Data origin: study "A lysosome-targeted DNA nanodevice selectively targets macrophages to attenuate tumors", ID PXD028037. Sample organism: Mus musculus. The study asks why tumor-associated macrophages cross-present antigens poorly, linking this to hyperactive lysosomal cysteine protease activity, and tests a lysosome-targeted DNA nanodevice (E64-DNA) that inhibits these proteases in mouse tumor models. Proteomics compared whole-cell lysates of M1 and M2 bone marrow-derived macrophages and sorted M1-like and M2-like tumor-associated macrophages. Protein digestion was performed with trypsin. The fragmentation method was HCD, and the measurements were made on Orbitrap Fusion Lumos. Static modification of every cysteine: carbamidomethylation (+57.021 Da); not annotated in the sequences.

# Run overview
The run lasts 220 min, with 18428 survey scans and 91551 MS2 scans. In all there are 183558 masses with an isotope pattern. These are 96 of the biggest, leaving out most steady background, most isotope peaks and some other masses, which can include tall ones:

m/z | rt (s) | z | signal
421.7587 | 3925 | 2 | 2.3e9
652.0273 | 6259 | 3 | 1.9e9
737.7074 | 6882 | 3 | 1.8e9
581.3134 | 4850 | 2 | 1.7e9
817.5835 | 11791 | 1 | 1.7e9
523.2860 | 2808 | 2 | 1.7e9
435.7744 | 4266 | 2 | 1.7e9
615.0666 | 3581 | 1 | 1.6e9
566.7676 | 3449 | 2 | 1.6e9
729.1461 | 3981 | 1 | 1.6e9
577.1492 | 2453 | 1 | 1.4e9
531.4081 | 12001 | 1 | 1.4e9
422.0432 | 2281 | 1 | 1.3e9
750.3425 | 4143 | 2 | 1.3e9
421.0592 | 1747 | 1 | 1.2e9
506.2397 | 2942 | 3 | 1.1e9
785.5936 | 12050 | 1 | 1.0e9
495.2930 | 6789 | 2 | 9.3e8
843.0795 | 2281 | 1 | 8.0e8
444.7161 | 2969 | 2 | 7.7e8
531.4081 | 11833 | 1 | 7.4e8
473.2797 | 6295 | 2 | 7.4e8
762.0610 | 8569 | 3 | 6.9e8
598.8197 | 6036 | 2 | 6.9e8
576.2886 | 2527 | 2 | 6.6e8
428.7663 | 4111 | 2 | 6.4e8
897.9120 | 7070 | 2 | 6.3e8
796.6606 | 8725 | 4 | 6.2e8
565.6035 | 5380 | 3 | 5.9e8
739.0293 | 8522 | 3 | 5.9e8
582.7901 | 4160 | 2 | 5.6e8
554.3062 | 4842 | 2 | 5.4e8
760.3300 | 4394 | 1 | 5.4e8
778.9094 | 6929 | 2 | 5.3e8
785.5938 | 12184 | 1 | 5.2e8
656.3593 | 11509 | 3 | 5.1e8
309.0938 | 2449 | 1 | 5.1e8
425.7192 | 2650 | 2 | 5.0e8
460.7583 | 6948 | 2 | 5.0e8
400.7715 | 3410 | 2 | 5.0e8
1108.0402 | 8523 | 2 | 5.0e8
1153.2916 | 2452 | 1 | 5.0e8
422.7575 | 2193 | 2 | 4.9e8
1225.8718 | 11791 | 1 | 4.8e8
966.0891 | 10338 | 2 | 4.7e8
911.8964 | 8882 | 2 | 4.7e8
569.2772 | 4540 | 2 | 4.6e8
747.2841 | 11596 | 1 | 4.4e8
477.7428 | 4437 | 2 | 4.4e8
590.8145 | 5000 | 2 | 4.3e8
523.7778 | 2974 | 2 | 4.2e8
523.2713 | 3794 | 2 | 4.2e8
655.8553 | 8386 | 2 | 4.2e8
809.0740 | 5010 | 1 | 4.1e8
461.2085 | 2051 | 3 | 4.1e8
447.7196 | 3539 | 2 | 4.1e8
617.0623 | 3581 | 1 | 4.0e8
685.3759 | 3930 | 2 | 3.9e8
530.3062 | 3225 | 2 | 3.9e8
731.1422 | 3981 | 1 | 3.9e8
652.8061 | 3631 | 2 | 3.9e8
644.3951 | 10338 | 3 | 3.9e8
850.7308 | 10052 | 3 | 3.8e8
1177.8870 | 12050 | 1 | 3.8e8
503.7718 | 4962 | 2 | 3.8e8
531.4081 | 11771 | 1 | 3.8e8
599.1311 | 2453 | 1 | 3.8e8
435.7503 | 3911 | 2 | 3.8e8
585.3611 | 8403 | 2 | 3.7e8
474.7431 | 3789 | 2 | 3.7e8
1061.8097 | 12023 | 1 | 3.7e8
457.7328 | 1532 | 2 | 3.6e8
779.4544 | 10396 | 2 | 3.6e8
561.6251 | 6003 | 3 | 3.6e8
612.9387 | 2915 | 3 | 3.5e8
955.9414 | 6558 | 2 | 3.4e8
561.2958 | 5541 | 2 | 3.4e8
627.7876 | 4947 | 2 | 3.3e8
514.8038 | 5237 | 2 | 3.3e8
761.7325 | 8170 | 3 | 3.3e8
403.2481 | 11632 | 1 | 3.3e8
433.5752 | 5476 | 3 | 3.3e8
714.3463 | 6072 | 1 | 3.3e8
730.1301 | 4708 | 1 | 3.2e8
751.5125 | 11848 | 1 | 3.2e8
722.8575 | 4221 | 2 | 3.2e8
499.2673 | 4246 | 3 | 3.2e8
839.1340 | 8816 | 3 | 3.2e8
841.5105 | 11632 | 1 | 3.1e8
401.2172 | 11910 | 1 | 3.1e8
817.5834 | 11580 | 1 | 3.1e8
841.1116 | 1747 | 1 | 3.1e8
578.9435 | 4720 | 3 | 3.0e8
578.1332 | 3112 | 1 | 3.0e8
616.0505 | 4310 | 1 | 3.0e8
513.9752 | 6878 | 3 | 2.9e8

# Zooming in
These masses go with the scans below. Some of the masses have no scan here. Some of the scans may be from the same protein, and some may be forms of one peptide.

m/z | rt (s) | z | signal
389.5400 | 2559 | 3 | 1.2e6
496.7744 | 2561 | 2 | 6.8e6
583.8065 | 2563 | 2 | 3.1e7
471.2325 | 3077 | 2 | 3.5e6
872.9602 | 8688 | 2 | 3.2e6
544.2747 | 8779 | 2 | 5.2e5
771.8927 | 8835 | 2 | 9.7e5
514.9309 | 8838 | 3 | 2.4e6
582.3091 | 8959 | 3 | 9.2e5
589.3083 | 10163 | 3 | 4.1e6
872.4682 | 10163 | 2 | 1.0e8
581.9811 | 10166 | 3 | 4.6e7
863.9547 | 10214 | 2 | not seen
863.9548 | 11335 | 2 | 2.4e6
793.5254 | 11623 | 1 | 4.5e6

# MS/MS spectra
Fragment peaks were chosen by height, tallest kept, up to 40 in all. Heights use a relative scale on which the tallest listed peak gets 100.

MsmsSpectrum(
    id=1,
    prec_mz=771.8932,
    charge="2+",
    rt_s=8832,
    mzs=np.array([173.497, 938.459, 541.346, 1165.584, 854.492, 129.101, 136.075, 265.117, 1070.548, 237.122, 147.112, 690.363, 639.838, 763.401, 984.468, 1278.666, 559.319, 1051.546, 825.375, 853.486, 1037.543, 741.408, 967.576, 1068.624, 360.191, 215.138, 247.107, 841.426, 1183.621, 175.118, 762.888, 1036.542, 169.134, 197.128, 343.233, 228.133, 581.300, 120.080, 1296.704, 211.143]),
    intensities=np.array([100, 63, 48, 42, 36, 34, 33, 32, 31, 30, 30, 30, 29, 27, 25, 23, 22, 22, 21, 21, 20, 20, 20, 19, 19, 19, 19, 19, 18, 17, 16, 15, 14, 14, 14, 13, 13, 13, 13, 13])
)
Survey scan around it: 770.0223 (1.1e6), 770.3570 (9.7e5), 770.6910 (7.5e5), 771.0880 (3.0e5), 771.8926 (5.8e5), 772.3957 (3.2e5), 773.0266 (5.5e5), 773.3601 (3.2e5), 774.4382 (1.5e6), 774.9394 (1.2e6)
Top candidate: YTLNILEDIGGGQK plus a sodium ion in place of a proton (+21.982 Da), site not determined, 90%
Fragment matches:
| m/z | ion |
|---|---|
| 938.459 | y9 |
| 1165.584 | y11 |
| 129.101 | y1-H2O |
| 136.075 | Y immonium |
| 265.117 | b2 |
| 237.122 | a2 |
| 147.112 | y1 |
| 690.363 | y13^2 |
| 639.838 | y12^2 |
| 984.468 | b8 |
| 1278.666 | y12 |
| 559.319 | y6 |
| 1051.546 | y10 |
| 825.375 | y8 |
| 360.191 | b3-H2O |
| 215.138 | int TL |
| 247.107 | b2-H2O |
| 762.888 | precursor-H2O^2 |
| 197.128 | int TL-H2O |
| 228.133 | int LN |

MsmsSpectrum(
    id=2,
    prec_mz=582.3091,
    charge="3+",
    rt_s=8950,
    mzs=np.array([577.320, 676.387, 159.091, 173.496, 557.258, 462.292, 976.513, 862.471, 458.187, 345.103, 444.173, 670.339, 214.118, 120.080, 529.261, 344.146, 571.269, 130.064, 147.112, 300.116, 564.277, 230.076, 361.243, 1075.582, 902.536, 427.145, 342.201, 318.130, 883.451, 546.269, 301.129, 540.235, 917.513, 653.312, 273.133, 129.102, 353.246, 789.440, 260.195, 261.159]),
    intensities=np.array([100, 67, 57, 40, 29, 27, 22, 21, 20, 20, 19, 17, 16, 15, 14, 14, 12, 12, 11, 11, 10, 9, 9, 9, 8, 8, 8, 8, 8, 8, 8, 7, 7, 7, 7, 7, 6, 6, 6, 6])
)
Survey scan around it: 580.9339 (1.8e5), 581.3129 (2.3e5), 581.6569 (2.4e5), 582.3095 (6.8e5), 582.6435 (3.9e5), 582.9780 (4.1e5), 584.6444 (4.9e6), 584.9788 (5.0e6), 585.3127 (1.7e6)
Top candidate: VNDDIIVNWVN(deam)TTLK, 99%
Fragment matches:
| m/z | ion |
|---|---|
| 577.320 | y5 |
| 676.387 | y6 |
| 159.091 | W immonium |
| 557.258 | b5 |
| 462.292 | y4 |
| 976.513 | y8 |
| 862.471 | y7 |
| 458.187 | int NDDI |
| 345.103 | int NDD |
| 444.173 | b4 |
| 670.339 | b6 |
| 214.118 | b2 |
| 529.261 | a5 |
| 344.146 | int DDI |
| 147.112 | y1 |
| 300.116 | int N(deam)TT-H2O |
| 230.076 | int ND |
| 361.243 | y3 |
| 1075.582 | y9 |
| 427.145 | b4-NH3 |
| 342.201 | int DII |
| 318.130 | int N(deam)TT |
| 883.451 | b8 |
| 301.129 | int NW |
| 540.235 | b5-NH3 |
| 653.312 | b6-NH3 |
| 273.133 | int NW-CO |
| 129.102 | y1-H2O |
| 260.195 | y2 |

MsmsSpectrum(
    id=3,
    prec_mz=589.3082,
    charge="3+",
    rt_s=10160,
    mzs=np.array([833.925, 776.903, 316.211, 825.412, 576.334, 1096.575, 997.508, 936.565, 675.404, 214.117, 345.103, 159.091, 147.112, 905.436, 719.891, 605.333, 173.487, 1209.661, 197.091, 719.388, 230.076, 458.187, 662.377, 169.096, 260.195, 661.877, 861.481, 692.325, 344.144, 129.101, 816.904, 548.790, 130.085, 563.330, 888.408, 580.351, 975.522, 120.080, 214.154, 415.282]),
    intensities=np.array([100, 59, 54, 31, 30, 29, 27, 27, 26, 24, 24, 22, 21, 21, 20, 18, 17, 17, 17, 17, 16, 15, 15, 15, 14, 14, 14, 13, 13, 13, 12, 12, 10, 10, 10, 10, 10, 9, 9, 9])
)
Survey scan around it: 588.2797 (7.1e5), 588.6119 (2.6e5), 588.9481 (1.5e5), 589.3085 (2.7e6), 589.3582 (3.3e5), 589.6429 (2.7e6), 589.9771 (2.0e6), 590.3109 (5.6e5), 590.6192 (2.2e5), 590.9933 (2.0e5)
Top candidate: not identified

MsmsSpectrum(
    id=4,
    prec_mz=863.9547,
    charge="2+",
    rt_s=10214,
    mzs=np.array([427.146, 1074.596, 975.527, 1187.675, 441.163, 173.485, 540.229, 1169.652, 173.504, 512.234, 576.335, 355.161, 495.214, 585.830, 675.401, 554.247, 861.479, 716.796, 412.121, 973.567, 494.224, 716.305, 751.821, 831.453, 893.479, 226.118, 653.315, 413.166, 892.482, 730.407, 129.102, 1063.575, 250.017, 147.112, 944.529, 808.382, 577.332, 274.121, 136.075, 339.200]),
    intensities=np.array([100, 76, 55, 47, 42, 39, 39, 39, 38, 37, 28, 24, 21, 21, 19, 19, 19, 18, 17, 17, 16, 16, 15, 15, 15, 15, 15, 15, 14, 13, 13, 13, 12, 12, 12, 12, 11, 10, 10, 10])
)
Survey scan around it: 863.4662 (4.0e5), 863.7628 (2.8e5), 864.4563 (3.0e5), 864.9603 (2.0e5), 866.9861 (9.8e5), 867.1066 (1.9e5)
Top candidate: VN(-nh3)DDIIVNWVNTTLK, 70%
Fragment matches:
| m/z | ion |
|---|---|
| 427.146 | b4 |
| 1074.596 | y9 |
| 975.527 | y8 |
| 1187.675 | y10 |
| 441.163 | int N(-nh3)DDI |
| 540.229 | b5 |
| 1169.652 | y10-H2O |
| 512.234 | a5 |
| 576.335 | y5 |
| 585.830 | y10-NH3^2 |
| 675.401 | y6 |
| 861.479 | y7 |
| 653.315 | b6 |
| 129.102 | y1-H2O |
| 147.112 | y1 |

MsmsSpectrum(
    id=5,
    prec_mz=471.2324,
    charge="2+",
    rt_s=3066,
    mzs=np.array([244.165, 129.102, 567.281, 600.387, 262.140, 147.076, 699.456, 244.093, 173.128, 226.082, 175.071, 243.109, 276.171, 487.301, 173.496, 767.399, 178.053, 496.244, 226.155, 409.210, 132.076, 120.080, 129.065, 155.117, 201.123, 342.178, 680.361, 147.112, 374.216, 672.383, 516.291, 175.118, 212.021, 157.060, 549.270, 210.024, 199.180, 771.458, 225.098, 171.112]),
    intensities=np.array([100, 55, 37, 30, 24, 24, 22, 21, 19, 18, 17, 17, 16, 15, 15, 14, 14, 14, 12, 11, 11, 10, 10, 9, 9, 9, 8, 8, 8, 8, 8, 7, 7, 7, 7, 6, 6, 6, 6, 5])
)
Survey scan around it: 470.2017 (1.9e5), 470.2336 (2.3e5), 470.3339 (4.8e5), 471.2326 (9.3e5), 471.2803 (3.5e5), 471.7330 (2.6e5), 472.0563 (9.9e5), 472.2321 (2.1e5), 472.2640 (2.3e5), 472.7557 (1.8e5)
Top candidate: SSSIASFKD, 99%
Fragment matches:
| m/z | ion |
|---|---|
| 567.281 | y5 |
| 262.140 | y2 |
| 147.076 | a2 |
| 244.093 | b3-H2O |
| 175.071 | b2 |
| 767.399 | y7 |
| 496.244 | y4 |
| 409.210 | y3 |
| 120.080 | F immonium |
| 680.361 | y6 |
| 157.060 | b2-H2O |
| 549.270 | y5-H2O |

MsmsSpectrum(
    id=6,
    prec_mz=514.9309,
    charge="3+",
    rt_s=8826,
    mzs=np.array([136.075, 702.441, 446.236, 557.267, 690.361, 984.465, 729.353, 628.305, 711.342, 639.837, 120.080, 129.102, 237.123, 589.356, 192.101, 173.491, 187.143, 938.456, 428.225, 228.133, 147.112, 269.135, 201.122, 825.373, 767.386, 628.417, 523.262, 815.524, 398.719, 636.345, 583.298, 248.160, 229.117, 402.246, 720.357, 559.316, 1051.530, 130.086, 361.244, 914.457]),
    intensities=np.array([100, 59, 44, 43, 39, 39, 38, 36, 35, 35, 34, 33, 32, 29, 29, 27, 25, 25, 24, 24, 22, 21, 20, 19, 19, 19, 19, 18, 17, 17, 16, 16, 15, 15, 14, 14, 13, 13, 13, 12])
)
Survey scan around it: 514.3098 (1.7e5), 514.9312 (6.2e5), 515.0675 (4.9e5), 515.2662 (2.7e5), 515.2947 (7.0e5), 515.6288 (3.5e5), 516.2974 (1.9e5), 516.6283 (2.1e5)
The same neutral mass as scan 1, in a different charge state and at about the same time. Shared peaks include scan 1's b8, y1, y6, y8, y9, y10, y12^2 and y13^2.
Top candidate: YTLNILEDIGGGQK, carrying a sodium ion in place of a proton (+21.982 Da) at an undetermined site, 90%
Fragment matches:
| m/z | ion |
|---|---|
| 136.075 | Y immonium |
| 446.236 | y5 |
| 690.361 | y13^2 |
| 984.465 | b8 |
| 639.837 | y12^2 |
| 129.102 | y1-H2O |
| 237.123 | a2 |
| 938.456 | y9 |
| 228.133 | int IGG |
| 147.112 | y1 |
| 825.373 | y8 |
| 583.298 | y11^2 |
| 559.316 | y6 |
| 1051.530 | y10 |
| 130.086 | y1-NH3 |

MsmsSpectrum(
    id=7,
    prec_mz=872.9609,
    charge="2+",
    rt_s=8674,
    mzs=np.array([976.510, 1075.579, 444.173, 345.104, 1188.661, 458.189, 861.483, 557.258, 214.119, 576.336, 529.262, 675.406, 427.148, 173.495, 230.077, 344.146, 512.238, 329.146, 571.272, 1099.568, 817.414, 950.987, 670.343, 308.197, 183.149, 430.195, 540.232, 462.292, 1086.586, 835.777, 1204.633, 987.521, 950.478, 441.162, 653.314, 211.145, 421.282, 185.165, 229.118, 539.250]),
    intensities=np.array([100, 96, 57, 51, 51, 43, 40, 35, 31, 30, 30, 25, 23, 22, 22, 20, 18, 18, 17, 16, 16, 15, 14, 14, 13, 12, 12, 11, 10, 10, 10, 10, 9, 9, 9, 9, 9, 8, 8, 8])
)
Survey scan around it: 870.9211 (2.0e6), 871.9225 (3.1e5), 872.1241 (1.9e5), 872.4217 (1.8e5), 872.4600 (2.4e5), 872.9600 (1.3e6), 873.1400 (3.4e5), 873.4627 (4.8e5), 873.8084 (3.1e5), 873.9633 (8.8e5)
Same neutral mass as scan 2, at another charge, but 5 min earlier. A modification may sit on another residue here, which would move the fragments between the two sites. Recurring here: that scan's b2, b4, b5, b6, y4, y8 and y9.
Top candidate: VNDDIIVN(deam)WVNTTLK, 98%
Fragment matches:
| m/z | ion |
|---|---|
| 976.510 | y8 |
| 1075.579 | y9 |
| 444.173 | b4 |
| 345.104 | int NDD |
| 1188.661 | y10 |
| 458.189 | int NDDI |
| 861.483 | y7 |
| 557.258 | b5 |
| 214.119 | b2 |
| 576.336 | y5 |
| 529.262 | a5 |
| 675.406 | y6 |
| 427.148 | b4-NH3 |
| 230.077 | int ND |
| 344.146 | int DDI |
| 329.146 | b3 |
| 670.343 | b6 |
| 540.232 | b5-NH3 |
| 462.292 | y4 |
| 653.314 | b6-NH3 |
| 229.118 | int DI |
| 539.250 | b5-H2O |

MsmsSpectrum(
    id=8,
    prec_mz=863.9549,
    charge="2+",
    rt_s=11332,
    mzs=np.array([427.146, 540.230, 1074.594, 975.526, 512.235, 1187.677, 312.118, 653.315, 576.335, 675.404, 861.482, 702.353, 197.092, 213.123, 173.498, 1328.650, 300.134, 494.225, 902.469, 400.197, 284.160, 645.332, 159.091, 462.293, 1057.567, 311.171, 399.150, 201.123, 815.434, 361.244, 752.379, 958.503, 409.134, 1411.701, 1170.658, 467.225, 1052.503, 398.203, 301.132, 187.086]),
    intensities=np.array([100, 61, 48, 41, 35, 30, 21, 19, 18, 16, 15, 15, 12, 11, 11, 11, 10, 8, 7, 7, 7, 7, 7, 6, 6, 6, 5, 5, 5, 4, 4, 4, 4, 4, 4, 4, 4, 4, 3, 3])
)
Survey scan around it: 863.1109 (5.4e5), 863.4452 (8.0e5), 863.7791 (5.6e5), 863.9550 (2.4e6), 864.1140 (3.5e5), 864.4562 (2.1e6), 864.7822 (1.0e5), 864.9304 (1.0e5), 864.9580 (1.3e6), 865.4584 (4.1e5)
Relative to scan 7, the neutral mass is about 18.01 Da lighter. Recurring here: that scan's y4, y5, y6 and y7.
Top candidate: VN(-nh3)DDIIVNWVNTTLK, 75%
Fragment matches:
| m/z | ion |
|---|---|
| 427.146 | b4 |
| 540.230 | b5 |
| 1074.594 | y9 |
| 975.526 | y8 |
| 512.235 | a5 |
| 1187.677 | y10 |
| 312.118 | b3 |
| 653.315 | b6 |
| 576.335 | y5 |
| 675.404 | y6 |
| 861.482 | y7 |
| 197.092 | b2 |
| 400.197 | int VNW |
| 159.091 | W immonium |
| 462.293 | y4 |
| 1057.567 | y9-NH3 |
| 399.150 | a4 |
| 361.244 | y3 |
| 752.379 | b7 |
| 958.503 | y8-NH3 |
| 409.134 | b4-H2O |
| 1170.658 | y10-NH3 |
| 1052.503 | b9 |
| 301.132 | int NW |

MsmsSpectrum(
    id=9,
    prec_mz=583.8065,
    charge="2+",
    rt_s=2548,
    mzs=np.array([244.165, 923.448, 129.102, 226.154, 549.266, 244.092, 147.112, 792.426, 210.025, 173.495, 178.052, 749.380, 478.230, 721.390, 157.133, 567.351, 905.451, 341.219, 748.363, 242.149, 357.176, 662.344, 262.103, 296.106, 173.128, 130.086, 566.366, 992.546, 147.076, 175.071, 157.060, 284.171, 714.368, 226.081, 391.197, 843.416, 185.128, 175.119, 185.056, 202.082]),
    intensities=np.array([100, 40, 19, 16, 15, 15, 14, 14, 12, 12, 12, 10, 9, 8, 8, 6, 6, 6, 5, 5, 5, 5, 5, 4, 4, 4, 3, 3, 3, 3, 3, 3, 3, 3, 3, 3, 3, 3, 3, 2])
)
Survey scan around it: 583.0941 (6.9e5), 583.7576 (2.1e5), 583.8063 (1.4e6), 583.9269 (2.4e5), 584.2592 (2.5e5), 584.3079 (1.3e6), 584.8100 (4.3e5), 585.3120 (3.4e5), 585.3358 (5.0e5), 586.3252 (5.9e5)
Relative to scan 5, this peptide measures about 225.15 Da heavier. Recurring here: scan 5's b2. Moved by the same mass: that scan's y4 to 721.390 (y6 here), y5 to 792.426 (y7 here), y7 to 992.546 (y9 here).
Top candidate: SSSIASFKDPK, 99%
Fragment matches:
| m/z | ion |
|---|---|
| 244.165 | y2 |
| 923.448 | b9 |
| 129.102 | y1-H2O |
| 226.154 | y2-H2O |
| 244.092 | b3-H2O |
| 147.112 | y1 |
| 792.426 | y7 |
| 478.230 | int SFKD |
| 721.390 | y6 |
| 157.133 | int IA-CO |
| 357.176 | b4-H2O |
| 262.103 | b3 |
| 130.086 | y1-NH3 |
| 992.546 | y9 |
| 147.076 | a2 |
| 175.071 | b2 |
| 157.060 | b2-H2O |
| 391.197 | int FKD |
| 185.128 | int IA |

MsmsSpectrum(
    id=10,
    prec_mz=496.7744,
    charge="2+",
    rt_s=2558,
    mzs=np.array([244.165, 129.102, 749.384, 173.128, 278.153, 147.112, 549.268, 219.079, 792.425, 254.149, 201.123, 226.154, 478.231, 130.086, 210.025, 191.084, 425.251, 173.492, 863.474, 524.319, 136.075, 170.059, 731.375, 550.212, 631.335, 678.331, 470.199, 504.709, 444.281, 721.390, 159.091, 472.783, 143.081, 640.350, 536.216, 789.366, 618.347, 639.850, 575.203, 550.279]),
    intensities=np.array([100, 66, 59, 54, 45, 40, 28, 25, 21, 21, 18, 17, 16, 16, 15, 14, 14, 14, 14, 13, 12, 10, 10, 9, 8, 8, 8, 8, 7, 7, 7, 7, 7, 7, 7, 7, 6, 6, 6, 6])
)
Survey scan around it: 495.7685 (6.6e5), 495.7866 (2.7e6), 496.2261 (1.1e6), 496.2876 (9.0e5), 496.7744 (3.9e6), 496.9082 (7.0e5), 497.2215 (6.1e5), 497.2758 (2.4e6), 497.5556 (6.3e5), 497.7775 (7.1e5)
Compared with scan 9, the neutral mass is about 174.06 Da lighter. The peaks in common include scan 9's y1, y2, y6 and y7. Shifted by that mass: scan 9's b9 to 749.384 (b7 here).
Top candidate: SIASFKDPK, 98%
Fragment matches:
| m/z | ion |
|---|---|
| 244.165 | y2 |
| 129.102 | y1-H2O |
| 749.384 | b7 |
| 173.128 | a2 |
| 147.112 | y1 |
| 792.425 | y7 |
| 254.149 | b3-H2O |
| 201.123 | b2 |
| 226.154 | y2-H2O |
| 478.231 | int SFKD |
| 130.086 | y1-NH3 |
| 731.375 | b7-H2O |
| 721.390 | y6 |

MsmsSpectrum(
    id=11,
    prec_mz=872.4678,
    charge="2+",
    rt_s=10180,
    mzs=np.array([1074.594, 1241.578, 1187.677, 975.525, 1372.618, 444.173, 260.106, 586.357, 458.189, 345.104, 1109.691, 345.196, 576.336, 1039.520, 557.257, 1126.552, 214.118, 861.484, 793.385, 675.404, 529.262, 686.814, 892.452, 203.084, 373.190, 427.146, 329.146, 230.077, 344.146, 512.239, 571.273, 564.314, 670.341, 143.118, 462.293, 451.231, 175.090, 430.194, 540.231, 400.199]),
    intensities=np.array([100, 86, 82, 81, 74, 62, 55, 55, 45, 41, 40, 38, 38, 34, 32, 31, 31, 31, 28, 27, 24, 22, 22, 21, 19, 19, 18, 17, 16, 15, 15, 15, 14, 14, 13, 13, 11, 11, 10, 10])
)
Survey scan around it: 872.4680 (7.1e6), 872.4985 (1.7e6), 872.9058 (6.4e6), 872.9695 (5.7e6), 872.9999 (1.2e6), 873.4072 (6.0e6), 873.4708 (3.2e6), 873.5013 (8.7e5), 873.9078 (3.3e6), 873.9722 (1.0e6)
Compared with scan 2, the neutral mass is about 0.98 Da lighter. Shared peaks include scan 2's b2, b4, b5, b6 and y4. Moved by the same mass: that scan's y5 to 576.336, y6 to 675.404, y7 to 861.484, y8 to 975.525, y9 to 1074.594.
Top candidate: VNDDIIVNWVNTTLK, 99%
Fragment matches:
| m/z | ion |
|---|---|
| 1074.594 | y9 |
| 1187.677 | y10 |
| 975.525 | y8 |
| 444.173 | b4 |
| 458.189 | int NDDI |
| 345.104 | int NDD |
| 576.336 | y5 |
| 557.257 | b5 |
| 214.118 | b2 |
| 861.484 | y7 |
| 675.404 | y6 |
| 529.262 | a5 |
| 427.146 | b4-NH3 |
| 329.146 | b3 |
| 230.077 | int ND |
| 344.146 | int DDI |
| 670.341 | b6 |
| 462.293 | y4 |
| 540.231 | b5-NH3 |
| 400.199 | int VNW |

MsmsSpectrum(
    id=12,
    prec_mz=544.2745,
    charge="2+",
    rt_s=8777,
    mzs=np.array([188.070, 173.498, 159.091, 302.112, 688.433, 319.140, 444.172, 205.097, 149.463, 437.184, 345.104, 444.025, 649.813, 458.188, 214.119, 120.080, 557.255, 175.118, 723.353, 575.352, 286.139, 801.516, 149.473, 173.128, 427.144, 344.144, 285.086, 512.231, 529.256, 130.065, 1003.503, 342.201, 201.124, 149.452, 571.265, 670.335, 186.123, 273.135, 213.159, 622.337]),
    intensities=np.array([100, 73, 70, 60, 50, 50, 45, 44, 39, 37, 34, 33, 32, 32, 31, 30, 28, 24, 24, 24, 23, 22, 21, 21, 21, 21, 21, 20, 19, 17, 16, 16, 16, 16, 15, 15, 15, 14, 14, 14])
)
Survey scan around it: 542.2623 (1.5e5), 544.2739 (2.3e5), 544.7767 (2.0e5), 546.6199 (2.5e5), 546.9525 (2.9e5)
Against scan 11, the neutral mass is about 656.39 Da lighter. The peaks in common include scan 11's b2, b4, b5 and b6. Moved by the same mass: that scan's y7 to 205.097 (y1 here), y8 to 319.140 (y2 here).
Top candidate: VNDDIIVNW, 99%
Fragment matches:
| m/z | ion |
|---|---|
| 159.091 | W immonium |
| 302.112 | y2-NH3 |
| 319.140 | y2 |
| 444.172 | b4 |
| 205.097 | y1 |
| 345.104 | int NDD |
| 458.188 | int NDDI |
| 214.119 | b2 |
| 557.255 | b5 |
| 427.144 | b4-NH3 |
| 344.144 | int DDI |
| 342.201 | int DII |
| 670.335 | b6 |
| 186.123 | a2 |

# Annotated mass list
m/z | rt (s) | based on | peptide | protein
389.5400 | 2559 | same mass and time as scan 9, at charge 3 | SSSIASFKDPK | Lcp1
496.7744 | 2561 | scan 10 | SIASFKDPK | Lcp1
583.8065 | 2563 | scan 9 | SSSIASFKDPK | Lcp1
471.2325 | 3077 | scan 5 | SSSIASFKD | Lcp1
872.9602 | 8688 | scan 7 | VNDDIIVN(deam)WVNTTLK | Lcp1
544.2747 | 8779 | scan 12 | VNDDIIVNW | Lcp1
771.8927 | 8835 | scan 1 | YTLNILEDIGGGQK with a sodium ion in place of a proton (+21.982 Da); the site is not settled | Lcp1
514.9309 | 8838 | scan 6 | YTLNILEDIGGGQK with a sodium ion in place of a proton (+21.982 Da); the site is not settled | Lcp1
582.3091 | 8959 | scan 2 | VNDDIIVNWVN(deam)TTLK | Lcp1
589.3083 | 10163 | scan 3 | unknown | -
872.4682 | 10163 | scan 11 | VNDDIIVNWVNTTLK | Lcp1
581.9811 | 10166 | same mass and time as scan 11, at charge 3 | VNDDIIVNWVNTTLK | Lcp1
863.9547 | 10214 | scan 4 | VN(-nh3)DDIIVNWVNTTLK (uncertain) | Lcp1, if the peptide is right
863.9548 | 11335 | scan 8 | VN(-nh3)DDIIVNWVNTTLK (uncertain) | Lcp1, if the peptide is right
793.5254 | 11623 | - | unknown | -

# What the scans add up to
- Scans 1, 2, 5, 6, 7, 9, 10, 11 and 12: 6 peptides of Plastin-2 (Lcp1, Q61233). These scans cover residues 502-530 and 535-545 of its 627 residues. Scans 4 and 8 may belong here too.